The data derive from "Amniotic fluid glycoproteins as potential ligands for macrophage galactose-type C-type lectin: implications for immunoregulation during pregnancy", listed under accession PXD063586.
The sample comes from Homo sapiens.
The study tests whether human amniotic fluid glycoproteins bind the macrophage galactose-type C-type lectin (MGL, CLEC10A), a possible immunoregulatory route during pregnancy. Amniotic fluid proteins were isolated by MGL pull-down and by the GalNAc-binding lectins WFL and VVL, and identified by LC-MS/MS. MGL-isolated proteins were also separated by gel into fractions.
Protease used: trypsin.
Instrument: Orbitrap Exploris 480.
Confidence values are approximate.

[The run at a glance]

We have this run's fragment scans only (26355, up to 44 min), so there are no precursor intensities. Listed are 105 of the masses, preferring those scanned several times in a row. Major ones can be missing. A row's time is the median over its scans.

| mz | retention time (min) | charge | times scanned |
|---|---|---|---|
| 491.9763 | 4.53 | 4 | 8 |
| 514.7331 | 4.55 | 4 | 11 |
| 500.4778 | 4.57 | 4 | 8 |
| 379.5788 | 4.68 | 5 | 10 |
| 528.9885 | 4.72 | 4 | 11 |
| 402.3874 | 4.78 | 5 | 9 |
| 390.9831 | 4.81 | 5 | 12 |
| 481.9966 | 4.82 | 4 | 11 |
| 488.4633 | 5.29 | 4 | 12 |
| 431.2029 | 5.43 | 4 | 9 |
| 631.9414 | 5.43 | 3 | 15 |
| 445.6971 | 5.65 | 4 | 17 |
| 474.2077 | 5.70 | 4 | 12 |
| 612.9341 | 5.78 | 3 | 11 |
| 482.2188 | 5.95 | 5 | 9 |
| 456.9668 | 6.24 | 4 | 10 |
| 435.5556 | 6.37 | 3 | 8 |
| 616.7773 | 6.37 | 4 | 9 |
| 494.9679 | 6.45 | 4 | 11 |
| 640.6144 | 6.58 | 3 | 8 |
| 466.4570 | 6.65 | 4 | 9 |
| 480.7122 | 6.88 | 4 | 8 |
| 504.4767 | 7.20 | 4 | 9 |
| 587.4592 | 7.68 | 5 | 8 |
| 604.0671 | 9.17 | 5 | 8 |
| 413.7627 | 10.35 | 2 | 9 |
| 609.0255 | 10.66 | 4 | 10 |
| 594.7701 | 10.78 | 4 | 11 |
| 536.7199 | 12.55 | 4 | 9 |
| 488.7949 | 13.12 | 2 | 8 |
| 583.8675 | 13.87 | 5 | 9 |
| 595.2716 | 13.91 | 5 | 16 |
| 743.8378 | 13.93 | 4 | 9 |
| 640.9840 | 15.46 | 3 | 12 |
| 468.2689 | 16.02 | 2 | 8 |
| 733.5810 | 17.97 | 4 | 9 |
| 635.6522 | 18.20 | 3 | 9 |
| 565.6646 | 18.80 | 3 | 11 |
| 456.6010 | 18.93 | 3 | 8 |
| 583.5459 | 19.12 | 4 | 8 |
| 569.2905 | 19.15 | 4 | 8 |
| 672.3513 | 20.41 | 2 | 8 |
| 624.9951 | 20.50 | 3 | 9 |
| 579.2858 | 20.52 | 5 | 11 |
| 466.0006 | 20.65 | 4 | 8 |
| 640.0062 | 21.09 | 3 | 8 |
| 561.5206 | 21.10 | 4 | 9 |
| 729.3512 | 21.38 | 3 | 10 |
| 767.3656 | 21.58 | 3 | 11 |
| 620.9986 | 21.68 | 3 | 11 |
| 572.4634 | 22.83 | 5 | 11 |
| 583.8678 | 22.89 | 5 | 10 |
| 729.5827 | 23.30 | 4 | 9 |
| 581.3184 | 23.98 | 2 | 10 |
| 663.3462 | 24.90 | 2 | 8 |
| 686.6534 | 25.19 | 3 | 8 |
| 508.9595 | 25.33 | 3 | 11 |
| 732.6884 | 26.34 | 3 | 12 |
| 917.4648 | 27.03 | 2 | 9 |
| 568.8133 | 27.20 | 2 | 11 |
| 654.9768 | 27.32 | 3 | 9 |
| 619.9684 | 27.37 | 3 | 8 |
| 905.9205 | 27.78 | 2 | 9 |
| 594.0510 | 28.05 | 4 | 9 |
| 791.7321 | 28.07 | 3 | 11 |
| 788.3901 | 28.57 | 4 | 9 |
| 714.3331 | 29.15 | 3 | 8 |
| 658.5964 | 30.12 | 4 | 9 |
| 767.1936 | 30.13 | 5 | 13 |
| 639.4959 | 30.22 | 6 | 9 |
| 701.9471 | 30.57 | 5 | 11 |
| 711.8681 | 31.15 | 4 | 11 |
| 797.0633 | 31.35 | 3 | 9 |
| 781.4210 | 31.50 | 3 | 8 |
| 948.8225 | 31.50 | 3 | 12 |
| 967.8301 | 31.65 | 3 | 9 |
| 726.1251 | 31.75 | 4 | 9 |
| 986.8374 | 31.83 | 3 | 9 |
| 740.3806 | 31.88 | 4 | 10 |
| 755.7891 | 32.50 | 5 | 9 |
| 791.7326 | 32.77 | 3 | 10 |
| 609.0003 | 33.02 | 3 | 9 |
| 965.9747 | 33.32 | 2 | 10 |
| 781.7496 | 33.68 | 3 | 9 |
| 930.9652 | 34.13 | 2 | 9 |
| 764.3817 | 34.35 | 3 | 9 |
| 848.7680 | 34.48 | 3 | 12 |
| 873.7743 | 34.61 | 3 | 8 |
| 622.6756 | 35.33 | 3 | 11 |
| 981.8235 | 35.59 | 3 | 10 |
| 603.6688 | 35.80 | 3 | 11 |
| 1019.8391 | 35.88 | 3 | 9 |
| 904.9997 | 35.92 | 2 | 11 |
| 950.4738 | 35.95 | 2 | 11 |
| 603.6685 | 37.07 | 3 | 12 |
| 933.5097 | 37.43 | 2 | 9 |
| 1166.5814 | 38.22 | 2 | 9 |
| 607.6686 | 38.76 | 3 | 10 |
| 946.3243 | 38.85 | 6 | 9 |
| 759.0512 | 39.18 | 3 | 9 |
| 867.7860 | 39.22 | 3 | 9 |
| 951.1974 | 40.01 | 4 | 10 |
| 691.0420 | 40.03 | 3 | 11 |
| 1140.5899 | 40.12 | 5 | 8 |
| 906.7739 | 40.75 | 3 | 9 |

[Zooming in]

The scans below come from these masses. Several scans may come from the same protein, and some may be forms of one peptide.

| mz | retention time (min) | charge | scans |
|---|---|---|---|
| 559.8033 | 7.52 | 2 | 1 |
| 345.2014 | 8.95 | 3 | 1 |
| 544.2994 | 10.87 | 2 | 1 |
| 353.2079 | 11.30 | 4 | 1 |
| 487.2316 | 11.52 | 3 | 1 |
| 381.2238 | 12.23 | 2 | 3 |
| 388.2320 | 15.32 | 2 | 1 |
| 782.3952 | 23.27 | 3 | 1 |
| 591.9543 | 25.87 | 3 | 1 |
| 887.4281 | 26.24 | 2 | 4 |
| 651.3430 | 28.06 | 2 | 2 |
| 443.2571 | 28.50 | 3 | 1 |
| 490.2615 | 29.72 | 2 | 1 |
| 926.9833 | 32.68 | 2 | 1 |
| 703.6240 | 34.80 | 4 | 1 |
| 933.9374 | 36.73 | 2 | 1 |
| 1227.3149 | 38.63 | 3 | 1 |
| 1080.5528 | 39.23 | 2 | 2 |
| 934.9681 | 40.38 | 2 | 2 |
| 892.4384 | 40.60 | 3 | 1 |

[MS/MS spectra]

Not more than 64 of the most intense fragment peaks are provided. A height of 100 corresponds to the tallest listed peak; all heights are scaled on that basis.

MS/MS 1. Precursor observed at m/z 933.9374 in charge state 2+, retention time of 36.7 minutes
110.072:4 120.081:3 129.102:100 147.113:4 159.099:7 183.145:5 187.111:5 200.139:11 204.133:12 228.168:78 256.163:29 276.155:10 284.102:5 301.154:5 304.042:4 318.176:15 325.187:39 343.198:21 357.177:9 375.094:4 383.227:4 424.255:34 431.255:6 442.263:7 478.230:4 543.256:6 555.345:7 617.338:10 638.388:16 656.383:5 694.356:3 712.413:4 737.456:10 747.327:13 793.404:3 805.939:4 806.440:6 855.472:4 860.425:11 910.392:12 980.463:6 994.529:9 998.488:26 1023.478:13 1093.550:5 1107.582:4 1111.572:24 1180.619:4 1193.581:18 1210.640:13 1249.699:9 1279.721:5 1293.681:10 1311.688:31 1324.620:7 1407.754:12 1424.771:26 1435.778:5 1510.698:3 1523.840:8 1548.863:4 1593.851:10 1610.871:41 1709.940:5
Ranked matches: {"[Carbamidomethyl]-GLEWMGIIYPGDSDTR": 0.30, "GLE[Carbamidomethyl]WMGIIYPGDSDTR": 0.05}
These differ only in where the modification sits.
Source protein: Immunoglobulin heavy variable 5-51 (IGHV5-51, A0A0C4DH38), if the peptide is right
Peaks accounted for, taking the likeliest candidate:
110.072 4 unknown
120.081 3 unknown
129.102 100 unknown
147.113 4 unknown
159.099 7 unknown
183.145 5 unknown
187.111 5 unknown
200.139 11 a2
204.133 12 unknown
228.168 78 unknown
256.163 29 unknown
276.155 10 unknown
284.102 5 unknown
301.154 5 unknown
304.042 4 unknown
318.176 15 unknown
325.187 39 unknown
343.198 21 unknown
357.177 9 b3
375.094 4 unknown
383.227 4 unknown
424.255 34 unknown
431.255 6 unknown
442.263 7 unknown
478.230 4 y4
543.256 6 b4
555.345 7 unknown
617.338 10 unknown
638.388 16 unknown
656.383 5 unknown
694.356 3 unknown
712.413 4 unknown
737.456 10 unknown
747.327 13 y7
793.404 3 unknown
805.939 4 unknown
806.440 6 unknown
855.472 4 unknown
860.425 11 unknown
910.392 12 y8
980.463 6 unknown
994.529 9 unknown
998.488 26 unknown
1023.478 13 y9
1093.550 5 unknown
1107.582 4 unknown
1111.572 24 unknown
1180.619 4 unknown
1193.581 18 y11
1210.640 13 unknown
1249.699 9 unknown
1279.721 5 unknown
1293.681 10 unknown
1311.688 31 unknown
1324.620 7 y12
1407.754 12 unknown
1424.771 26 unknown
1435.778 5 unknown
1510.698 3 y13
1523.840 8 unknown
1548.863 4 unknown
1593.851 10 unknown
1610.871 41 unknown
1709.940 5 unknown

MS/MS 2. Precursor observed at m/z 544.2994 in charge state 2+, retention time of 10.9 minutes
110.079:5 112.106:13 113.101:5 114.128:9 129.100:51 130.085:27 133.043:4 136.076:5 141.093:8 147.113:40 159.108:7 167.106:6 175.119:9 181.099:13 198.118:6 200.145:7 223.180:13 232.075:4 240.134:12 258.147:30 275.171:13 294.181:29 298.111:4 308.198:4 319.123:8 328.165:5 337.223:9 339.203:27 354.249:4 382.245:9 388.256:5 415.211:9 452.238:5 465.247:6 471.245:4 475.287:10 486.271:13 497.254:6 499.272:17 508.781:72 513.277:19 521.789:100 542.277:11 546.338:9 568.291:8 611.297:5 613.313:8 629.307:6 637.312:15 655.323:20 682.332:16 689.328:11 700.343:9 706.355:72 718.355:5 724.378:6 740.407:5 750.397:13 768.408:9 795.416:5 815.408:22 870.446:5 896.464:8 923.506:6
Ranked matches: {"[Delta:H(2)C(2)]-MEVRASLQK": 0.90}
Source protein: Rab GTPase-activating protein 1-like (RABGAP1L, Q5R372)
Peaks accounted for:
110.079 5 unknown
112.106 13 unknown
113.101 5 unknown
114.128 9 unknown
129.100 51 unknown
130.085 27 y1-NH3
133.043 4 unknown
136.076 5 unknown
141.093 8 unknown
147.113 40 y1
159.108 7 unknown
167.106 6 unknown
175.119 9 unknown
181.099 13 unknown
198.118 6 unknown
200.145 7 unknown
223.180 13 unknown
232.075 4 unknown
240.134 12 unknown
258.147 30 y2-NH3
275.171 13 y2
294.181 29 unknown
298.111 4 unknown
308.198 4 unknown
319.123 8 unknown
328.165 5 unknown
337.223 9 unknown
339.203 27 unknown
354.249 4 unknown
382.245 9 unknown
388.256 5 y3
415.211 9 unknown
452.238 5 unknown
465.247 6 unknown
471.245 4 b8^2
475.287 10 y4
486.271 13 unknown
497.254 6 unknown
499.272 17 unknown
508.781 72 unknown
513.277 19 unknown
521.789 100 unknown
542.277 11 b4
546.338 9 unknown
568.291 8 unknown
611.297 5 unknown
613.313 8 b5
629.307 6 unknown
637.312 15 unknown
655.323 20 unknown
682.332 16 b6-H2O
689.328 11 unknown
700.343 9 b6
706.355 72 unknown
718.355 5 unknown
724.378 6 unknown
740.407 5 unknown
750.397 13 unknown
768.408 9 unknown
795.416 5 b7-H2O
815.408 22 unknown
870.446 5 unknown
896.464 8 unknown
923.506 6 unknown

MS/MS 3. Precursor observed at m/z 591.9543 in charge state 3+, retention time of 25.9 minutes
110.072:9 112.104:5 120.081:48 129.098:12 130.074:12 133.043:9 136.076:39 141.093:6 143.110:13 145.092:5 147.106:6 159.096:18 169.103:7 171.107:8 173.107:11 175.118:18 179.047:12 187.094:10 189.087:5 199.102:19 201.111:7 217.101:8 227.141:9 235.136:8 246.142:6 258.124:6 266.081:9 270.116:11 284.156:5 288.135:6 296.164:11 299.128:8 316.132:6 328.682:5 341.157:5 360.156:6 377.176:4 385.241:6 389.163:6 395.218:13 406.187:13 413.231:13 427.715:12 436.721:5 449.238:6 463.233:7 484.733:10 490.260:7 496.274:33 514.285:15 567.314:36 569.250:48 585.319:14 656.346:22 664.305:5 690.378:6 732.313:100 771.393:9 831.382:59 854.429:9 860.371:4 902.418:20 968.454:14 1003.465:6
Ranked matches: {"[Delta:H(2)C(2)]-LSSVTAADTAVYYC[Carbamidomethyl]AR": 0.85}
Source protein: Immunoglobulin heavy variable 4-4 (IGHV4-4, A0A075B6R2) (or a close relative)
Peaks accounted for:
110.072 9 unknown
112.104 5 unknown
120.081 48 unknown
129.098 12 unknown
130.074 12 unknown
133.043 9 immonium C(cam)
136.076 39 immonium Y
141.093 6 unknown
143.110 13 unknown
145.092 5 unknown
147.106 6 unknown
159.096 18 unknown
169.103 7 unknown
171.107 8 unknown
173.107 11 unknown
175.118 18 y1
179.047 12 unknown
187.094 10 unknown
189.087 5 unknown
199.102 19 unknown
201.111 7 unknown
217.101 8 unknown
227.141 9 b2
235.136 8 unknown
246.142 6 unknown
258.124 6 unknown
266.081 9 unknown
270.116 11 unknown
284.156 5 unknown
288.135 6 unknown
296.164 11 b3-H2O
299.128 8 unknown
316.132 6 unknown
328.682 5 unknown
341.157 5 unknown
360.156 6 unknown
377.176 4 unknown
385.241 6 unknown
389.163 6 y3-NH3
395.218 13 unknown
406.187 13 y3
413.231 13 unknown
427.715 12 unknown
436.721 5 unknown
449.238 6 unknown
463.233 7 unknown
484.733 10 unknown
490.260 7 unknown
496.274 33 b5-H2O
514.285 15 b5
567.314 36 b6-H2O
569.250 48 y4
585.319 14 b6
656.346 22 unknown
664.305 5 unknown
690.378 6 unknown
732.313 100 y5
771.393 9 b8
831.382 59 y6
854.429 9 b9-H2O
860.371 4 unknown
902.418 20 y7
968.454 14 unknown
1003.465 6 y8

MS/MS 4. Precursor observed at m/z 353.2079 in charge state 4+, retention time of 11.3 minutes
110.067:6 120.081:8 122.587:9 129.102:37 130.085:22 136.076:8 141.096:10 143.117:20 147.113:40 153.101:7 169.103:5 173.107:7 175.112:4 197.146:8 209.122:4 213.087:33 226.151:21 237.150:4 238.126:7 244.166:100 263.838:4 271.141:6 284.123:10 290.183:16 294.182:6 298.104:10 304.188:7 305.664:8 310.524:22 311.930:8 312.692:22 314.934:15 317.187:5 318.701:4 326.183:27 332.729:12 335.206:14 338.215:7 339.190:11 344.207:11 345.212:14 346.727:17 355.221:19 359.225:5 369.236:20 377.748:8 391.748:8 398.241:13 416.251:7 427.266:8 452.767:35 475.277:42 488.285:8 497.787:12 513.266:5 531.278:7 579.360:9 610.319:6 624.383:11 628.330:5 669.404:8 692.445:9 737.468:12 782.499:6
Ranked matches: none found

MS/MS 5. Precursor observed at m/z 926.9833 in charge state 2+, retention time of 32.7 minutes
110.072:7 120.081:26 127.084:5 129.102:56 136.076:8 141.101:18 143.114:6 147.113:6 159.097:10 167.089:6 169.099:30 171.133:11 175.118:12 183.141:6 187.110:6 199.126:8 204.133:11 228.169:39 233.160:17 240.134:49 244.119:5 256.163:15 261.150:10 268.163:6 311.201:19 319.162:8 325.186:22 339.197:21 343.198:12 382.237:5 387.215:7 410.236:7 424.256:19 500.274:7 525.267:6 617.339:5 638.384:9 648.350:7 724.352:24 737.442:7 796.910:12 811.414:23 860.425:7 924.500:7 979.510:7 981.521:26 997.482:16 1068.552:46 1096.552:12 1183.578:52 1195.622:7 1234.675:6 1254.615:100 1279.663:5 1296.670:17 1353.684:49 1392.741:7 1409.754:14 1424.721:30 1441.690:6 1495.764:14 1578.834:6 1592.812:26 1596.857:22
Ranked matches: {"FLPAAVADSGIYTC[Carbamidomethyl]IVR": 0.99}
Source protein: Interleukin-1 receptor-like 1 (IL1RL1, Q01638)
Peaks accounted for:
110.072 7 unknown
120.081 26 immonium F
127.084 5 unknown
129.102 56 unknown
136.076 8 immonium Y
141.101 18 unknown
143.114 6 unknown
147.113 6 unknown
159.097 10 unknown
167.089 6 unknown
169.099 30 unknown
171.133 11 unknown
175.118 12 y1
183.141 6 unknown
187.110 6 unknown
199.126 8 unknown
204.133 11 unknown
228.169 39 unknown
233.160 17 unknown
240.134 49 internal PAA
244.119 5 unknown
256.163 15 unknown
261.150 10 unknown
268.163 6 unknown
311.201 19 unknown
319.162 8 unknown
325.186 22 unknown
339.197 21 unknown
343.198 12 unknown
382.237 5 unknown
387.215 7 unknown
410.236 7 unknown
424.256 19 unknown
500.274 7 unknown
525.267 6 internal PAAVAD
617.339 5 unknown
638.384 9 unknown
648.350 7 y5
724.352 24 unknown
737.442 7 unknown
796.910 12 y15^2
811.414 23 y6
860.425 7 unknown
924.500 7 y7
979.510 7 unknown
981.521 26 y8
997.482 16 unknown
1068.552 46 y9
1096.552 12 unknown
1183.578 52 y10
1195.622 7 unknown
1234.675 6 unknown
1254.615 100 y11
1279.663 5 unknown
1296.670 17 unknown
1353.684 49 y12
1392.741 7 unknown
1409.754 14 unknown
1424.721 30 y13
1441.690 6 unknown
1495.764 14 y14
1578.834 6 unknown
1592.812 26 y15
1596.857 22 unknown

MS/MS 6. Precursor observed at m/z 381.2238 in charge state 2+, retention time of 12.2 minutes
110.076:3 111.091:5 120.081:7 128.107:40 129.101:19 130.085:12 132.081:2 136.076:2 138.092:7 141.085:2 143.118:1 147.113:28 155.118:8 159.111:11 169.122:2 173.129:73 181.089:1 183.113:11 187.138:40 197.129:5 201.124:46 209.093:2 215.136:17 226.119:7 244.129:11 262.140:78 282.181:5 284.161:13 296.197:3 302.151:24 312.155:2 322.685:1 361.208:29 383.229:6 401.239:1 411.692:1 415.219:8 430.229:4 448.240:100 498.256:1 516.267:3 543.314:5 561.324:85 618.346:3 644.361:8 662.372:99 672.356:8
Ranked matches: {"VTISVDK": 0.98}
Source protein: Immunoglobulin heavy variable 4-4 (IGHV4-4, A0A075B6R2) (or a close relative)
Peaks accounted for:
110.076 3 unknown
111.091 5 unknown
120.081 7 unknown
128.107 40 unknown
129.101 19 y1-H2O
130.085 12 y1-NH3
132.081 2 unknown
136.076 2 unknown
138.092 7 unknown
141.085 2 unknown
143.118 1 unknown
147.113 28 y1
155.118 8 unknown
159.111 11 unknown
169.122 2 unknown
173.129 73 a2
181.089 1 unknown
183.113 11 b2-H2O
187.138 40 unknown
197.129 5 unknown
201.124 46 b2
209.093 2 unknown
215.136 17 unknown
226.119 7 unknown
244.129 11 y2-H2O
262.140 78 y2
282.181 5 unknown
284.161 13 unknown
296.197 3 b3-H2O
302.151 24 unknown
312.155 2 unknown
322.685 1 y6-H2O^2
361.208 29 y3
383.229 6 b4-H2O
401.239 1 b4
411.692 1 unknown
415.219 8 internal ISVD
430.229 4 y4-H2O
448.240 100 y4
498.256 1 unknown
516.267 3 unknown
543.314 5 y5-H2O
561.324 85 y5
618.346 3 unknown
644.361 8 y6-H2O
662.372 99 y6
672.356 8 unknown

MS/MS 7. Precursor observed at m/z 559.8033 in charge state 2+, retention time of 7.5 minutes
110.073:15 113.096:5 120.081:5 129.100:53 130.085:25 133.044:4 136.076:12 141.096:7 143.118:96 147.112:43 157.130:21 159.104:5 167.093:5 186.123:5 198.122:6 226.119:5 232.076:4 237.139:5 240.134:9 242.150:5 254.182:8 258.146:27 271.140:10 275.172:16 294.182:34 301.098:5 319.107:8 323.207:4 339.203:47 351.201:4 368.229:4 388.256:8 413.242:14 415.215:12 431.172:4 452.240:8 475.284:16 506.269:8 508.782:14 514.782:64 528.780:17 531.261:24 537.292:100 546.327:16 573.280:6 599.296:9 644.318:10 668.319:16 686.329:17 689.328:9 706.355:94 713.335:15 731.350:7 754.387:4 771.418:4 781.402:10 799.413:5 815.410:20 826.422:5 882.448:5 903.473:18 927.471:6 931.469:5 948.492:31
Compared with scan 2, the neutral mass is about 31.01 Da heavier. Shared peaks include that scan's y1, y2, y3 and y4. Moved by the same mass: scan 2's b4 to 573.280, b5 to 644.318, b6 to 731.350.
Ranked matches: {"[Carbamidomethyl]-MEVRASLQK": 0.70}
Source protein: Rab GTPase-activating protein 1-like (RABGAP1L, Q5R372), if the peptide is right
Peaks accounted for:
110.073 15 unknown
113.096 5 unknown
120.081 5 unknown
129.100 53 unknown
130.085 25 y1-NH3
133.044 4 unknown
136.076 12 unknown
141.096 7 unknown
143.118 96 unknown
147.112 43 y1
157.130 21 unknown
159.104 5 unknown
167.093 5 unknown
186.123 5 unknown
198.122 6 unknown
226.119 5 unknown
232.076 4 unknown
237.139 5 unknown
240.134 9 unknown
242.150 5 unknown
254.182 8 unknown
258.146 27 y2-NH3
271.140 10 unknown
275.172 16 y2
294.182 34 unknown
301.098 5 unknown
319.107 8 unknown
323.207 4 unknown
339.203 47 unknown
351.201 4 unknown
368.229 4 unknown
388.256 8 y3
413.242 14 unknown
415.215 12 unknown
431.172 4 unknown
452.240 8 unknown
475.284 16 y4
506.269 8 unknown
508.782 14 unknown
514.782 64 unknown
528.780 17 unknown
531.261 24 unknown
537.292 100 unknown
546.327 16 y5
573.280 6 b4
599.296 9 unknown
644.318 10 b5
668.319 16 unknown
686.329 17 unknown
689.328 9 unknown
706.355 94 unknown
713.335 15 b6-H2O
731.350 7 b6
754.387 4 unknown
771.418 4 unknown
781.402 10 unknown
799.413 5 unknown
815.410 20 unknown
826.422 5 b7-H2O
882.448 5 unknown
903.473 18 unknown
927.471 6 unknown
931.469 5 unknown
948.492 31 unknown

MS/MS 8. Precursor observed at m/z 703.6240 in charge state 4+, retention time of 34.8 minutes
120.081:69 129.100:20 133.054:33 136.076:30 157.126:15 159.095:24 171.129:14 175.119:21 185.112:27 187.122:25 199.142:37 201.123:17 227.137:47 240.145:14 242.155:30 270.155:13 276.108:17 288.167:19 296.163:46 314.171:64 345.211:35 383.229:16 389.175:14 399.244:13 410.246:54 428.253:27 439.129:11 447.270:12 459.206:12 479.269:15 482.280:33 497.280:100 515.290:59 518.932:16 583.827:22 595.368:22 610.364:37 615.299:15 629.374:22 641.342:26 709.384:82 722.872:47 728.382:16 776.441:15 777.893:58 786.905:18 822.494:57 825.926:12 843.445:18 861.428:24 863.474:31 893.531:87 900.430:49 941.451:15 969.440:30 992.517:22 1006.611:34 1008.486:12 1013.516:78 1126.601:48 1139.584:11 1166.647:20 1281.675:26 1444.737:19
Ranked matches: {"IADVKEEDLLLQYDC[Carbamidomethyl]LALNLHGLR": 0.99}
Source protein: Interleukin-1 receptor-like 1 (IL1RL1, Q01638)
Peaks accounted for:
120.081 69 unknown
129.100 20 unknown
133.054 33 unknown
136.076 30 immonium Y
157.126 15 unknown
159.095 24 unknown
171.129 14 unknown
175.119 21 y1
185.112 27 unknown
187.122 25 unknown
199.142 37 unknown
201.123 17 unknown
227.137 47 unknown
240.145 14 unknown
242.155 30 unknown
270.155 13 unknown
276.108 17 unknown
288.167 19 unknown
296.163 46 unknown
314.171 64 unknown
345.211 35 unknown
383.229 16 unknown
389.175 14 unknown
399.244 13 unknown
410.246 54 unknown
428.253 27 unknown
439.129 11 internal YDC[Carbamidomethyl]
447.270 12 y8^2
459.206 12 unknown
479.269 15 unknown
482.280 33 y4
497.280 100 unknown
515.290 59 unknown
518.932 16 unknown
583.827 22 y10^2
595.368 22 y5
610.364 37 unknown
615.299 15 unknown
629.374 22 unknown
641.342 26 y11^2
709.384 82 unknown
722.872 47 y12^2
728.382 16 unknown
776.441 15 unknown
777.893 58 y13-H2O^2
786.905 18 y13^2
822.494 57 y7
825.926 12 unknown
843.445 18 y14^2
861.428 24 unknown
863.474 31 unknown
893.531 87 y8
900.430 49 b8
941.451 15 unknown
969.440 30 unknown
992.517 22 unknown
1006.611 34 y9
1008.486 12 unknown
1013.516 78 b9
1126.601 48 b10
1139.584 11 unknown
1166.647 20 y10
1281.675 26 y11
1444.737 19 y12

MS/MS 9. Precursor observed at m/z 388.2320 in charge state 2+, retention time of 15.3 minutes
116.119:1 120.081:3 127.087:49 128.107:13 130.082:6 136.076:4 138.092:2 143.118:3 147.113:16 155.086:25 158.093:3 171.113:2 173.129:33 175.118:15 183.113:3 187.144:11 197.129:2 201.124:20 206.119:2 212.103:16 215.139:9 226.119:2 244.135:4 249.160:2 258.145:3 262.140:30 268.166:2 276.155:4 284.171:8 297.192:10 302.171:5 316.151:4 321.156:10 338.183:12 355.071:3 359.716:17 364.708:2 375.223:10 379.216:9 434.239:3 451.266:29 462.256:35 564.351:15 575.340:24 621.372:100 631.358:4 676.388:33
Ranked matches: no reliable match

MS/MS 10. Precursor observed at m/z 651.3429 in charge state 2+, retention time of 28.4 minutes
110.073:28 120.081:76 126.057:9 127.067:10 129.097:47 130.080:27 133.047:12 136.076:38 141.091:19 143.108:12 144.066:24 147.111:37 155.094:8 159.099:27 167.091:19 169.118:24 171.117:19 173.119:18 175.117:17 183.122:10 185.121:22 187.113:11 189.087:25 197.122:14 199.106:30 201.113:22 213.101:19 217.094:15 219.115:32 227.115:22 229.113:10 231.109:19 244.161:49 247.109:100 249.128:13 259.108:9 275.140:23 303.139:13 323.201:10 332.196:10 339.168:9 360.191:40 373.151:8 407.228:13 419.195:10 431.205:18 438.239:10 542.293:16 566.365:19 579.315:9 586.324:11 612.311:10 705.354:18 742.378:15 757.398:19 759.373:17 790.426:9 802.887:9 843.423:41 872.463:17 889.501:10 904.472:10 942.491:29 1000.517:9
Ranked matches: {"[Delta:H(2)C(2)]-YGLVTYATYPK": 0.85}
Source protein: Complement factor B (CFB, P00751)
Peaks accounted for:
110.073 28 unknown
120.081 76 unknown
126.057 9 unknown
127.067 10 unknown
129.097 47 unknown
130.080 27 unknown
133.047 12 unknown
136.076 38 immonium Y
141.091 19 unknown
143.108 12 unknown
144.066 24 unknown
147.111 37 y1
155.094 8 unknown
159.099 27 unknown
167.091 19 unknown
169.118 24 unknown
171.117 19 unknown
173.119 18 unknown
175.117 17 unknown
183.122 10 unknown
185.121 22 unknown
187.113 11 unknown
189.087 25 unknown
197.122 14 unknown
199.106 30 unknown
201.113 22 unknown
213.101 19 unknown
217.094 15 unknown
219.115 32 a2
227.115 22 unknown
229.113 10 unknown
231.109 19 unknown
244.161 49 unknown
247.109 100 b2
249.128 13 unknown
259.108 9 unknown
275.140 23 unknown
303.139 13 unknown
323.201 10 unknown
332.196 10 a3
339.168 9 unknown
360.191 40 b3
373.151 8 unknown
407.228 13 y3
419.195 10 unknown
431.205 18 unknown
438.239 10 unknown
542.293 16 b5-H2O
566.365 19 unknown
579.315 9 y5
586.324 11 unknown
612.311 10 unknown
705.354 18 b6-H2O
742.378 15 y6
757.398 19 unknown
759.373 17 unknown
790.426 9 unknown
802.887 9 unknown
843.423 41 y7
872.463 17 unknown
889.501 10 unknown
904.472 10 unknown
942.491 29 y8
1000.517 9 unknown

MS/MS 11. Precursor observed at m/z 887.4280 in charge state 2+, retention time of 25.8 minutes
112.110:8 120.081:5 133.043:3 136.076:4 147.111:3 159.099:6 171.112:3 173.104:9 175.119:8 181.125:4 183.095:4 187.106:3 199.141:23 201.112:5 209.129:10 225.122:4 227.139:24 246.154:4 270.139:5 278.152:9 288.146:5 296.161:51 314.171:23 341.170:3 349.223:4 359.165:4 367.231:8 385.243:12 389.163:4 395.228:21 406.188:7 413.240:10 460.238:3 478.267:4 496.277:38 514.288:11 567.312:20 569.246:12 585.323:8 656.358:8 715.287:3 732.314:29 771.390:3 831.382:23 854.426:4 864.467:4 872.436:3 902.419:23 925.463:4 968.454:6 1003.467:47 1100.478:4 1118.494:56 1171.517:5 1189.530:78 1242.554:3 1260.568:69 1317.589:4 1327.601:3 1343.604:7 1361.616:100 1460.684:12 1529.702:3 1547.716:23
Same neutral mass as scan 3, in a different charge state and at about the same time. Recurring here: scan 3's b8, y1, y3, y4, y5, y6, y7 and y8.
Ranked matches: {"[Delta:H(2)C(2)]-LSSVTAADTAVYYC[Carbamidomethyl]AR": 0.85}
Source protein: Immunoglobulin heavy variable 4-4 (IGHV4-4, A0A075B6R2) (or a close relative)
Peaks accounted for:
112.110 8 a1
120.081 5 unknown
133.043 3 immonium C(cam)
136.076 4 immonium Y
147.111 3 unknown
159.099 6 unknown
171.112 3 internal AV
173.104 9 unknown
175.119 8 y1
181.125 4 unknown
183.095 4 unknown
187.106 3 internal SV
199.141 23 unknown
201.112 5 unknown
209.129 10 b2-H2O
225.122 4 unknown
227.139 24 b2
246.154 4 y2
270.139 5 unknown
278.152 9 unknown
288.146 5 unknown
296.161 51 b3-H2O
314.171 23 b3
341.170 3 unknown
349.223 4 unknown
359.165 4 unknown
367.231 8 unknown
385.243 12 a4
389.163 4 y3-NH3
395.228 21 b4-H2O
406.188 7 y3
413.240 10 b4
460.238 3 unknown
478.267 4 unknown
496.277 38 b5-H2O
514.288 11 b5
567.312 20 b6-H2O
569.246 12 y4
585.323 8 b6
656.358 8 b7
715.287 3 y5-NH3
732.314 29 y5
771.390 3 b8
831.382 23 y6
854.426 4 b9-H2O
864.467 4 unknown
872.436 3 b9
902.419 23 y7
925.463 4 b10-H2O
968.454 6 unknown
1003.467 47 y8
1100.478 4 y9-H2O
1118.494 56 y9
1171.517 5 y10-H2O
1189.530 78 y10
1242.554 3 y11-H2O
1260.568 69 y11
1317.589 4 unknown
1327.601 3 unknown
1343.604 7 y12-H2O
1361.616 100 y12
1460.684 12 y13
1529.702 3 y14-H2O
1547.716 23 y14

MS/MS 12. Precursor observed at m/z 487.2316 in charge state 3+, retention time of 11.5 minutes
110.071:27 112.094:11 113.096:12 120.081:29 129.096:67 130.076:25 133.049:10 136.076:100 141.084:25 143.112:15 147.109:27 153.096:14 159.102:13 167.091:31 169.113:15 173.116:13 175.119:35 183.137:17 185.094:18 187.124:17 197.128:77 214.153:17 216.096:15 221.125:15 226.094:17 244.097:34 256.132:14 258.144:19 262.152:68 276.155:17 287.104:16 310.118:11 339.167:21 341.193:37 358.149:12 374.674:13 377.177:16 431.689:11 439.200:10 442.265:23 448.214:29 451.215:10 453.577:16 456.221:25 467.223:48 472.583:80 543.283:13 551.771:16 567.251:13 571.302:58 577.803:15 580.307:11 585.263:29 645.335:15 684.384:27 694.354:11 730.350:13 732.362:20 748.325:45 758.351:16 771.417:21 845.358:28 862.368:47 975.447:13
Ranked matches: {"QLNEINYEDH[Carbamidomethyl]K": 0.65, "QLNEINYEDHK[Carbamidomethyl]": 0.10}
These differ only in where the modification sits.
Source protein: Complement factor B (CFB, P00751), if the peptide is right
Peaks accounted for, taking the likeliest candidate:
110.071 27 immonium H
112.094 11 unknown
113.096 12 unknown
120.081 29 unknown
129.096 67 unknown
130.076 25 unknown
133.049 10 unknown
136.076 100 immonium Y
141.084 25 unknown
143.112 15 unknown
147.109 27 unknown
153.096 14 unknown
159.102 13 unknown
167.091 31 unknown
169.113 15 unknown
173.116 13 unknown
175.119 35 unknown
183.137 17 unknown
185.094 18 unknown
187.124 17 unknown
197.128 77 unknown
214.153 17 a2
216.096 15 unknown
221.125 15 unknown
226.094 17 unknown
244.097 34 unknown
256.132 14 unknown
258.144 19 unknown
262.152 68 unknown
276.155 17 unknown
287.104 16 unknown
310.118 11 unknown
339.167 21 b3-NH3
341.193 37 y2
358.149 12 unknown
374.674 13 unknown
377.177 16 unknown
431.689 11 y6^2
439.200 10 unknown
442.265 23 unknown
448.214 29 unknown
451.215 10 unknown
453.577 16 unknown
456.221 25 y3
467.223 48 b4-H2O
472.583 80 unknown
543.283 13 unknown
551.771 16 unknown
567.251 13 y4-H2O
571.302 58 unknown
577.803 15 unknown
580.307 11 b5-H2O
585.263 29 y4
645.335 15 unknown
684.384 27 unknown
694.354 11 b6-H2O
730.350 13 unknown
732.362 20 unknown
748.325 45 y5
758.351 16 unknown
771.417 21 unknown
845.358 28 unknown
862.368 47 y6
975.447 13 y7

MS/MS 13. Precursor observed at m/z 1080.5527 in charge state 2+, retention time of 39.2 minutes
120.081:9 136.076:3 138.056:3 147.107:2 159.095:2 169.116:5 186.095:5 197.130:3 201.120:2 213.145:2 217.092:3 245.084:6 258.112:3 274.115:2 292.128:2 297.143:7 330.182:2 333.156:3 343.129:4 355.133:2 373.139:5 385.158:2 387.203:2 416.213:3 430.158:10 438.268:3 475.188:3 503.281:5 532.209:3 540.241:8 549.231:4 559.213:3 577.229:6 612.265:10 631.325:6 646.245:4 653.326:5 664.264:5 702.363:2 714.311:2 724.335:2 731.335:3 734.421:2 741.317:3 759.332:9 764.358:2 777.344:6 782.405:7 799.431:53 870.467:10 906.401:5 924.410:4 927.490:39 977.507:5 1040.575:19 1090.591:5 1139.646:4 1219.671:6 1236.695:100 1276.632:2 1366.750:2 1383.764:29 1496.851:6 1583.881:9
Ranked matches: {"DEQGFSLFPVIGAPAQNEIK": 0.99}
Source protein: Interleukin-1 receptor-like 1 (IL1RL1, Q01638)
Peaks accounted for:
120.081 9 immonium F
136.076 3 unknown
138.056 3 unknown
147.107 2 unknown
159.095 2 unknown
169.116 5 unknown
186.095 5 unknown
197.130 3 internal PV
201.120 2 unknown
213.145 2 unknown
217.092 3 unknown
245.084 6 unknown
258.112 3 unknown
274.115 2 unknown
292.128 2 internal GFS
297.143 7 unknown
330.182 2 unknown
333.156 3 internal QGF
343.129 4 unknown
355.133 2 unknown
373.139 5 b3
385.158 2 unknown
387.203 2 unknown
416.213 3 unknown
430.158 10 b4
438.268 3 unknown
475.188 3 unknown
503.281 5 y4
532.209 3 unknown
540.241 8 internal PAQNE
549.231 4 a5
559.213 3 b5-H2O
577.229 6 b5
612.265 10 unknown
631.325 6 unknown
646.245 4 b6-H2O
653.326 5 internal PAQNEI
664.264 5 b6
702.363 2 unknown
714.311 2 unknown
724.335 2 unknown
731.335 3 unknown
734.421 2 unknown
741.317 3 unknown
759.332 9 b7-H2O
764.358 2 unknown
777.344 6 b7
782.405 7 y7-NH3
799.431 53 y7
870.467 10 y8
906.401 5 b8-H2O
924.410 4 b8
927.490 39 y9
977.507 5 unknown
1040.575 19 y10
1090.591 5 unknown
1139.646 4 y11
1219.671 6 y12-NH3
1236.695 100 y12
1276.632 2 unknown
1366.750 2 y13-NH3
1383.764 29 y13
1496.851 6 y14
1583.881 9 y15

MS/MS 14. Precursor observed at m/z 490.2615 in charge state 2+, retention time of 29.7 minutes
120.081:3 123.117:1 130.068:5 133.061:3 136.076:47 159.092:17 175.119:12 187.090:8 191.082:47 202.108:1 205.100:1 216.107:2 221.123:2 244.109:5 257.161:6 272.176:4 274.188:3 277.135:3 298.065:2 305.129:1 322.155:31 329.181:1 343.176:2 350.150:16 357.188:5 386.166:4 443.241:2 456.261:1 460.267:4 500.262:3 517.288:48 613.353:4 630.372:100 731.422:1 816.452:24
Ranked matches: {"YWIGWVR": 0.99}
Source protein: Immunoglobulin heavy variable 5-51 (IGHV5-51, A0A0C4DH38)
Peaks accounted for:
120.081 3 unknown
123.117 1 unknown
130.068 5 unknown
133.061 3 unknown
136.076 47 immonium Y
159.092 17 immonium W
175.119 12 y1
187.090 8 unknown
191.082 47 unknown
202.108 1 unknown
205.100 1 unknown
216.107 2 unknown
221.123 2 unknown
244.109 5 internal GW
257.161 6 y2-NH3
272.176 4 unknown
274.188 3 y2
277.135 3 unknown
298.065 2 unknown
305.129 1 unknown
322.155 31 a2
329.181 1 unknown
343.176 2 internal GWV
350.150 16 b2
357.188 5 unknown
386.166 4 unknown
443.241 2 y3-NH3
456.261 1 internal IGWV
460.267 4 y3
500.262 3 y4-NH3
517.288 48 y4
613.353 4 unknown
630.372 100 y5
731.422 1 unknown
816.452 24 y6

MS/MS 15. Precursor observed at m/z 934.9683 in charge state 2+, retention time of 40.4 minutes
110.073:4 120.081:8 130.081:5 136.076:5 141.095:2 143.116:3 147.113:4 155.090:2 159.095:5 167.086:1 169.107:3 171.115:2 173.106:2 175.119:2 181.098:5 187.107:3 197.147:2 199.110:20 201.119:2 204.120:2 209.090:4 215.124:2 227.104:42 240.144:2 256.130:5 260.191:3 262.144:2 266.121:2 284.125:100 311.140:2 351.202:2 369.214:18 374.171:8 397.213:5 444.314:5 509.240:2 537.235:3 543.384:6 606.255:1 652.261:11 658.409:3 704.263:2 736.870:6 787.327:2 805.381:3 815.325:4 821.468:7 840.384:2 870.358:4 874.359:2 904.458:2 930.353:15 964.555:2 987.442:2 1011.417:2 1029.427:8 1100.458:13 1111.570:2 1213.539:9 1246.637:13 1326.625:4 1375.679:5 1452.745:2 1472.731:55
Ranked matches: {"[Delta:H(2)C(2)]-EAGIPEFYDYDVALIK": 0.90}
Source protein: Complement factor B (CFB, P00751)
Peaks accounted for:
110.073 4 unknown
120.081 8 immonium F
130.081 5 unknown
136.076 5 immonium Y
141.095 2 unknown
143.116 3 unknown
147.113 4 y1
155.090 2 unknown
159.095 5 unknown
167.086 1 unknown
169.107 3 unknown
171.115 2 internal GI
173.106 2 unknown
175.119 2 unknown
181.098 5 unknown
187.107 3 unknown
197.147 2 unknown
199.110 20 a2
201.119 2 unknown
204.120 2 unknown
209.090 4 b2-H2O
215.124 2 unknown
227.104 42 b2
240.144 2 unknown
256.130 5 a3
260.191 3 unknown
262.144 2 unknown
266.121 2 unknown
284.125 100 b3
311.140 2 internal FY
351.202 2 unknown
369.214 18 a4
374.171 8 internal PEF
397.213 5 b4
444.314 5 y4
509.240 2 unknown
537.235 3 internal PEFY
543.384 6 y5
606.255 1 unknown
652.261 11 internal PEFYD
658.409 3 y6
704.263 2 unknown
736.870 6 y12^2
787.327 2 unknown
805.381 3 unknown
815.325 4 internal PEFYDY
821.468 7 y7
840.384 2 unknown
870.358 4 unknown
874.359 2 unknown
904.458 2 unknown
930.353 15 unknown
964.555 2 unknown
987.442 2 unknown
1011.417 2 unknown
1029.427 8 unknown
1100.458 13 unknown
1111.570 2 unknown
1213.539 9 unknown
1246.637 13 y10
1326.625 4 unknown
1375.679 5 y11
1452.745 2 unknown
1472.731 55 y12

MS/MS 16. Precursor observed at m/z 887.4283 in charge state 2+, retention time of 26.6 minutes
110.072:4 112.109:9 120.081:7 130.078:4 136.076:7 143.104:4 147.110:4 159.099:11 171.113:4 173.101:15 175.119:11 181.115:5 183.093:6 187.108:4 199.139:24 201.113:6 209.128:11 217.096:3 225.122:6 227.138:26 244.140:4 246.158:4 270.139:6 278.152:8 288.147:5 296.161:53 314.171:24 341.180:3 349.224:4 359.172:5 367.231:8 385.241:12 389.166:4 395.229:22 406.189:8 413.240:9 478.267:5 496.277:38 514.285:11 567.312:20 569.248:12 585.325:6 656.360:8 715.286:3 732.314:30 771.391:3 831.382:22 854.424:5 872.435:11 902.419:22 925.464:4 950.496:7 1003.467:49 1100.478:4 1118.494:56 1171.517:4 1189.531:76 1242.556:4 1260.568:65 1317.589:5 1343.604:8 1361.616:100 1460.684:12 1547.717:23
Same precursor as scan 11. Recurring here: scan 11's y7, y8, y9, y10, y11, y12, y13 and y14.
Ranked matches: {"[Delta:H(2)C(2)]-LSSVTAADTAVYYC[Carbamidomethyl]AR": 0.85}
Source protein: Immunoglobulin heavy variable 4-4 (IGHV4-4, A0A075B6R2) (or a close relative)
Peaks accounted for:
110.072 4 unknown
112.109 9 unknown
120.081 7 unknown
130.078 4 unknown
136.076 7 immonium Y
143.104 4 unknown
147.110 4 unknown
159.099 11 unknown
171.113 4 internal AV
173.101 15 unknown
175.119 11 y1
181.115 5 unknown
183.093 6 unknown
187.108 4 internal SV
199.139 24 unknown
201.113 6 unknown
209.128 11 b2-H2O
217.096 3 unknown
225.122 6 unknown
227.138 26 b2
244.140 4 unknown
246.158 4 y2
270.139 6 unknown
278.152 8 unknown
288.147 5 unknown
296.161 53 b3-H2O
314.171 24 b3
341.180 3 unknown
349.224 4 unknown
359.172 5 unknown
367.231 8 unknown
385.241 12 a4
389.166 4 unknown
395.229 22 b4-H2O
406.189 8 y3
413.240 9 b4
478.267 5 unknown
496.277 38 b5-H2O
514.285 11 b5
567.312 20 b6-H2O
569.248 12 y4
585.325 6 b6
656.360 8 b7
715.286 3 y5-NH3
732.314 30 y5
771.391 3 b8
831.382 22 y6
854.424 5 b9-H2O
872.435 11 b9
902.419 22 y7
925.464 4 b10-H2O
950.496 7 unknown
1003.467 49 y8
1100.478 4 y9-H2O
1118.494 56 y9
1171.517 4 y10-H2O
1189.531 76 y10
1242.556 4 y11-H2O
1260.568 65 y11
1317.589 5 unknown
1343.604 8 y12-H2O
1361.616 100 y12
1460.684 12 y13
1547.717 23 y14

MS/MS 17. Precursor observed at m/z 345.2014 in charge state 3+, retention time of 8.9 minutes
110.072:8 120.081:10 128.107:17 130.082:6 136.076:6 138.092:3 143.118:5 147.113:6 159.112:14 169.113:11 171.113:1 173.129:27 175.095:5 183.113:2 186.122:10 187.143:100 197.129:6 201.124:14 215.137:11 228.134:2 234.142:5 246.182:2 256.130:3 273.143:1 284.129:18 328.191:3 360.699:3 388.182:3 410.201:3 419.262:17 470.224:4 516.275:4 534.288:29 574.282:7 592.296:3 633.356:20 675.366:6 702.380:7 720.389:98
Compared with scan 6, this peptide measures about 272.15 Da heavier. Shared peaks include that scan's b2 and y1. Shifted by that mass: scan 6's y2 to 534.288 (y4 here), y3 to 633.356 (y5 here), y4 to 720.389 (y6 here).
Ranked matches: {"VTISVDK[Carbamidomethyl]SK": 0.75}
Source protein: Immunoglobulin heavy variable 4-4 (IGHV4-4, A0A075B6R2), if the peptide is right
Peaks accounted for:
110.072 8 unknown
120.081 10 unknown
128.107 17 unknown
130.082 6 unknown
136.076 6 unknown
138.092 3 unknown
143.118 5 unknown
147.113 6 y1
159.112 14 unknown
169.113 11 unknown
171.113 1 unknown
173.129 27 a2
175.095 5 unknown
183.113 2 b2-H2O
186.122 10 unknown
187.143 100 internal TI-CO
197.129 6 internal TI-H2O
201.124 14 b2
215.137 11 internal TI
228.134 2 unknown
234.142 5 y2
246.182 2 unknown
256.130 3 unknown
273.143 1 unknown
284.129 18 unknown
328.191 3 unknown
360.699 3 y6^2
388.182 3 internal DK[Carbamidomethyl]S
410.201 3 unknown
419.262 17 y3
470.224 4 unknown
516.275 4 y4-H2O
534.288 29 y4
574.282 7 unknown
592.296 3 unknown
633.356 20 y5
675.366 6 unknown
702.380 7 y6-H2O
720.389 98 y6

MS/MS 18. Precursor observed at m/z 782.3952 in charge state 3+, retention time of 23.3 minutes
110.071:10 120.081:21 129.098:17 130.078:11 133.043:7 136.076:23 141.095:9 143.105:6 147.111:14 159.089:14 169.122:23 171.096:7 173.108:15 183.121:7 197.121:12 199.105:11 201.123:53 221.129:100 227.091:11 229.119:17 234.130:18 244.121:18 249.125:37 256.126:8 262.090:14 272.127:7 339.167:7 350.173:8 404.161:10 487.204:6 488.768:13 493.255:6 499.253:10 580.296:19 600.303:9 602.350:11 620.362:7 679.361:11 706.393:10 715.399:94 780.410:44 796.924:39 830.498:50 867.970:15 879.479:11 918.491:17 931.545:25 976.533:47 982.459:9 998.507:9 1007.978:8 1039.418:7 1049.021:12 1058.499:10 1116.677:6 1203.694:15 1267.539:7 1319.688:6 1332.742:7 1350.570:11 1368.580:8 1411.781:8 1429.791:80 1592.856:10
Ranked matches: {"TFTC[Carbamidomethyl]TAAYPESK[Carbamidomethyl]TPLTATLSK": 0.75}
Source protein: Immunoglobulin heavy constant alpha 1 (IGHA1, P01876), if the peptide is right
Peaks accounted for:
110.071 10 unknown
120.081 21 immonium F
129.098 17 unknown
130.078 11 unknown
133.043 7 immonium C(cam)
136.076 23 immonium Y
141.095 9 unknown
143.105 6 unknown
147.111 14 y1
159.089 14 unknown
169.122 23 unknown
171.096 7 unknown
173.108 15 unknown
183.121 7 unknown
197.121 12 unknown
199.105 11 unknown
201.123 53 internal LS
221.129 100 a2
227.091 11 unknown
229.119 17 unknown
234.130 18 unknown
244.121 18 unknown
249.125 37 b2
256.126 8 unknown
262.090 14 unknown
272.127 7 unknown
339.167 7 unknown
350.173 8 b3
404.161 10 internal C[Carbamidomethyl]TAA
487.204 6 unknown
488.768 13 unknown
493.255 6 unknown
499.253 10 internal PESK[Carbamidomethyl]
580.296 19 unknown
600.303 9 internal PESK[Carbamidomethyl]T
602.350 11 y11^2
620.362 7 y6
679.361 11 unknown
706.393 10 y13-H2O^2
715.399 94 y13^2
780.410 44 unknown
796.924 39 y14^2
830.498 50 y8
867.970 15 y16^2
879.479 11 unknown
918.491 17 y17^2
931.545 25 y9
976.533 47 unknown
982.459 9 unknown
998.507 9 y18^2
1007.978 8 unknown
1039.418 7 unknown
1049.021 12 unknown
1058.499 10 unknown
1116.677 6 unknown
1203.694 15 y11
1267.539 7 unknown
1319.688 6 unknown
1332.742 7 y12
1350.570 11 unknown
1368.580 8 unknown
1411.781 8 y13-H2O
1429.791 80 y13
1592.856 10 y14

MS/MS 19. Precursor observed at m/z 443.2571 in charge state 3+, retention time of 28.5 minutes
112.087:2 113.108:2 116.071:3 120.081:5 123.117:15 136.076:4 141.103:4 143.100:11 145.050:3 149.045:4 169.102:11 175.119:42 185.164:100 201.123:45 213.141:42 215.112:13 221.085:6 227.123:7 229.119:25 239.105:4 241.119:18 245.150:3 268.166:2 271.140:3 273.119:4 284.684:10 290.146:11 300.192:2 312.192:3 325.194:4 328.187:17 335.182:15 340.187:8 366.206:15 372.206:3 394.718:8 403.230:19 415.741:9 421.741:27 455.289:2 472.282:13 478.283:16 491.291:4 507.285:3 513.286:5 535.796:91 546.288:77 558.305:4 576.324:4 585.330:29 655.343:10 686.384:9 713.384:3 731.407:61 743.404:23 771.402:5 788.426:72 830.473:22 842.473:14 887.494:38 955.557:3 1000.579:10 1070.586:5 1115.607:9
Ranked matches: {"TVLVSE[Carbamidomethyl]GIVTPR": 0.30}
Source protein: Low-density lipoprotein receptor-related protein 2 (LRP2, P98164), if the peptide is right
Peaks accounted for:
112.087 2 immonium R-NH3
113.108 2 unknown
116.071 3 unknown
120.081 5 unknown
123.117 15 unknown
136.076 4 unknown
141.103 4 unknown
143.100 11 unknown
145.050 3 unknown
149.045 4 unknown
169.102 11 unknown
175.119 42 y1
185.164 100 unknown
201.123 45 b2
213.141 42 unknown
215.112 13 unknown
221.085 6 unknown
227.123 7 unknown
229.119 25 unknown
239.105 4 unknown
241.119 18 unknown
245.150 3 unknown
268.166 2 unknown
271.140 3 unknown
273.119 4 unknown
284.684 10 unknown
290.146 11 unknown
300.192 2 unknown
312.192 3 unknown
325.194 4 unknown
328.187 17 unknown
335.182 15 unknown
340.187 8 unknown
366.206 15 unknown
372.206 3 unknown
394.718 8 unknown
403.230 19 unknown
415.741 9 unknown
421.741 27 unknown
455.289 2 unknown
472.282 13 y4
478.283 16 unknown
491.291 4 unknown
507.285 3 unknown
513.286 5 unknown
535.796 91 unknown
546.288 77 unknown
558.305 4 unknown
576.324 4 unknown
585.330 29 unknown
655.343 10 unknown
686.384 9 b6
713.384 3 unknown
731.407 61 unknown
743.404 23 b7
771.402 5 unknown
788.426 72 unknown
830.473 22 unknown
842.473 14 unknown
887.494 38 unknown
955.557 3 b9
1000.579 10 unknown
1070.586 5 unknown
1115.607 9 unknown

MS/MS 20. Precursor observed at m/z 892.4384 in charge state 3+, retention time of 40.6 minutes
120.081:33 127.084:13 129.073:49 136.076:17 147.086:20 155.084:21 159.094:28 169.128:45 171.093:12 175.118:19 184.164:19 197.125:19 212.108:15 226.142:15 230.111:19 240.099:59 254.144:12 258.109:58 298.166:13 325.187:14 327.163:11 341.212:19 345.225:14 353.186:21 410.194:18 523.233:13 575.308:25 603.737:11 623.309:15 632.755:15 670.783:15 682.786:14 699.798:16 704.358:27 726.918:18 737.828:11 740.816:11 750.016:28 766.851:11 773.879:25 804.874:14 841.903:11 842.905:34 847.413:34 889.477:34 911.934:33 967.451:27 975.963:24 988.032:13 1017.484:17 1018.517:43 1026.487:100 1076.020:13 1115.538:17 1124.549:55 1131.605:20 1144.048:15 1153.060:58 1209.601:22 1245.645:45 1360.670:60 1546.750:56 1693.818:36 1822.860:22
Ranked matches: {"EQLGPVTQEFWDNLEK[Carbamidomethyl]ETEGLR": 0.90}
Source protein: Apolipoprotein A-I (APOA1, P02647)
Peaks accounted for:
120.081 33 immonium F
127.084 13 unknown
129.073 49 unknown
136.076 17 unknown
147.086 20 unknown
155.084 21 unknown
159.094 28 immonium W
169.128 45 unknown
171.093 12 unknown
175.118 19 y1
184.164 19 unknown
197.125 19 unknown
212.108 15 unknown
226.142 15 unknown
230.111 19 a2
240.099 59 b2-H2O
254.144 12 unknown
258.109 58 b2
298.166 13 unknown
325.187 14 unknown
327.163 11 unknown
341.212 19 unknown
345.225 14 y3
353.186 21 b3-H2O
410.194 18 unknown
523.233 13 unknown
575.308 25 unknown
603.737 11 unknown
623.309 15 unknown
632.755 15 unknown
670.783 15 unknown
682.786 14 unknown
699.798 16 unknown
704.358 27 y6
726.918 18 unknown
737.828 11 unknown
740.816 11 unknown
750.016 28 unknown
766.851 11 unknown
773.879 25 y12^2
804.874 14 unknown
841.903 11 unknown
842.905 34 unknown
847.413 34 y13^2
889.477 34 y7
911.934 33 y14^2
967.451 27 y15-NH3^2
975.963 24 y15^2
988.032 13 unknown
1017.484 17 y16-H2O^2
1018.517 43 y8
1026.487 100 y16^2
1076.020 13 y17^2
1115.538 17 y18-H2O^2
1124.549 55 y18^2
1131.605 20 y9
1144.048 15 y19-H2O^2
1153.060 58 y19^2
1209.601 22 y20^2
1245.645 45 y10
1360.670 60 y11
1546.750 56 y12
1693.818 36 y13
1822.860 22 y14

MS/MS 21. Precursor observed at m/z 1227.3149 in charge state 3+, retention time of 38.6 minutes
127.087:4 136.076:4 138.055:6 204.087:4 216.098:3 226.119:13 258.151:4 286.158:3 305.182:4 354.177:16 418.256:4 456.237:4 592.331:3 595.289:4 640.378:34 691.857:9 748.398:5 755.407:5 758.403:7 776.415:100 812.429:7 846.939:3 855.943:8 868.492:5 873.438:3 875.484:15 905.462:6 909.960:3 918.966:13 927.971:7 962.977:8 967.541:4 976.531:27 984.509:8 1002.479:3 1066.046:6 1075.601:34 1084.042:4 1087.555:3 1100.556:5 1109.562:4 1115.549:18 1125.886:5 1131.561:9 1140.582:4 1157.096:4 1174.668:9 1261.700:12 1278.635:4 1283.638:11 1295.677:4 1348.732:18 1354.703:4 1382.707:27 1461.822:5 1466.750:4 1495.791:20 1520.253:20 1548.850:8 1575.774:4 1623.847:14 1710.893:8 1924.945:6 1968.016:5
Ranked matches: no confident match

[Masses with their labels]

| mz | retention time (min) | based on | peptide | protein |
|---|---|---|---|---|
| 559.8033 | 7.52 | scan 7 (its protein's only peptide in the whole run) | [Carbamidomethyl]-MEVRASLQK (uncertain) | RABGAP1L, if the peptide is right (rests on one peptide) |
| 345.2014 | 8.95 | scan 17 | VTISVDK[Carbamidomethyl]SK (uncertain) | IGHV4-4, if the peptide is right |
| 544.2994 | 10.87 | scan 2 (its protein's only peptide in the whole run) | [Delta:H(2)C(2)]-MEVRASLQK | RABGAP1L (rests on one peptide) |
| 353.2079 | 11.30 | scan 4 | unknown | - |
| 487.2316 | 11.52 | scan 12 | QLNEINYEDH[Carbamidomethyl]K (uncertain) | CFB, if the peptide is right |
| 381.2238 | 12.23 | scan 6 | VTISVDK | IGHV4-4 (or a close relative) |
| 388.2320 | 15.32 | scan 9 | unknown | - |
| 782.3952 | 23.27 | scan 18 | TFTC[Carbamidomethyl]TAAYPESK[Carbamidomethyl]TPLTATLSK (uncertain) | IGHA1, if the peptide is right |
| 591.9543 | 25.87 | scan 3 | [Delta:H(2)C(2)]-LSSVTAADTAVYYC[Carbamidomethyl]AR | IGHV4-4 (or a close relative) |
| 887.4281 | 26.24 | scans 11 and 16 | [Delta:H(2)C(2)]-LSSVTAADTAVYYC[Carbamidomethyl]AR | IGHV4-4 (or a close relative) |
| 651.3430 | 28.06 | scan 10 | [Delta:H(2)C(2)]-YGLVTYATYPK | CFB |
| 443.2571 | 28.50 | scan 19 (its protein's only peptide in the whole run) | TVLVSE[Carbamidomethyl]GIVTPR (only a guess) | LRP2, if the peptide is right (rests on one peptide) |
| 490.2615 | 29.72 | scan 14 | YWIGWVR | IGHV5-51 |
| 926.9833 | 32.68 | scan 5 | FLPAAVADSGIYTC[Carbamidomethyl]IVR | IL1RL1 |
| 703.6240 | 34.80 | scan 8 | IADVKEEDLLLQYDC[Carbamidomethyl]LALNLHGLR | IL1RL1 |
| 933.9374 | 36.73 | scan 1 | [Carbamidomethyl]-GLEWMGIIYPGDSDTR (only a guess) | IGHV5-51, if the peptide is right |
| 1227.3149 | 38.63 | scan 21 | unknown | - |
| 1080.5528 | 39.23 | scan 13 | DEQGFSLFPVIGAPAQNEIK | IL1RL1 |
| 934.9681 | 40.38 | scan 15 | [Delta:H(2)C(2)]-EAGIPEFYDYDVALIK | CFB |
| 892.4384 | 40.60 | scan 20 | EQLGPVTQEFWDNLEK[Carbamidomethyl]ETEGLR | APOA1 |

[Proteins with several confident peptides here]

- Scans 3, 6, 11 and 16: 2 peptides of Immunoglobulin heavy variable 4-4 (IGHV4-4, A0A075B6R2). These scans cover residues 87-93 and 102-117 of its 117 residues. Each could also come from a close relative. Scan 17 may belong here too.
- Scans 5, 8 and 13: 3 peptides of Interleukin-1 receptor-like 1 (IL1RL1, Q01638). These scans cover residues 74-90, 204-223 and 289-312 of its 556 residues.
- Scans 10 and 15: 2 peptides of Complement factor B (CFB, P00751). These scans cover residues 309-319 and 566-581 of its 764 residues. Scan 12 may belong here too.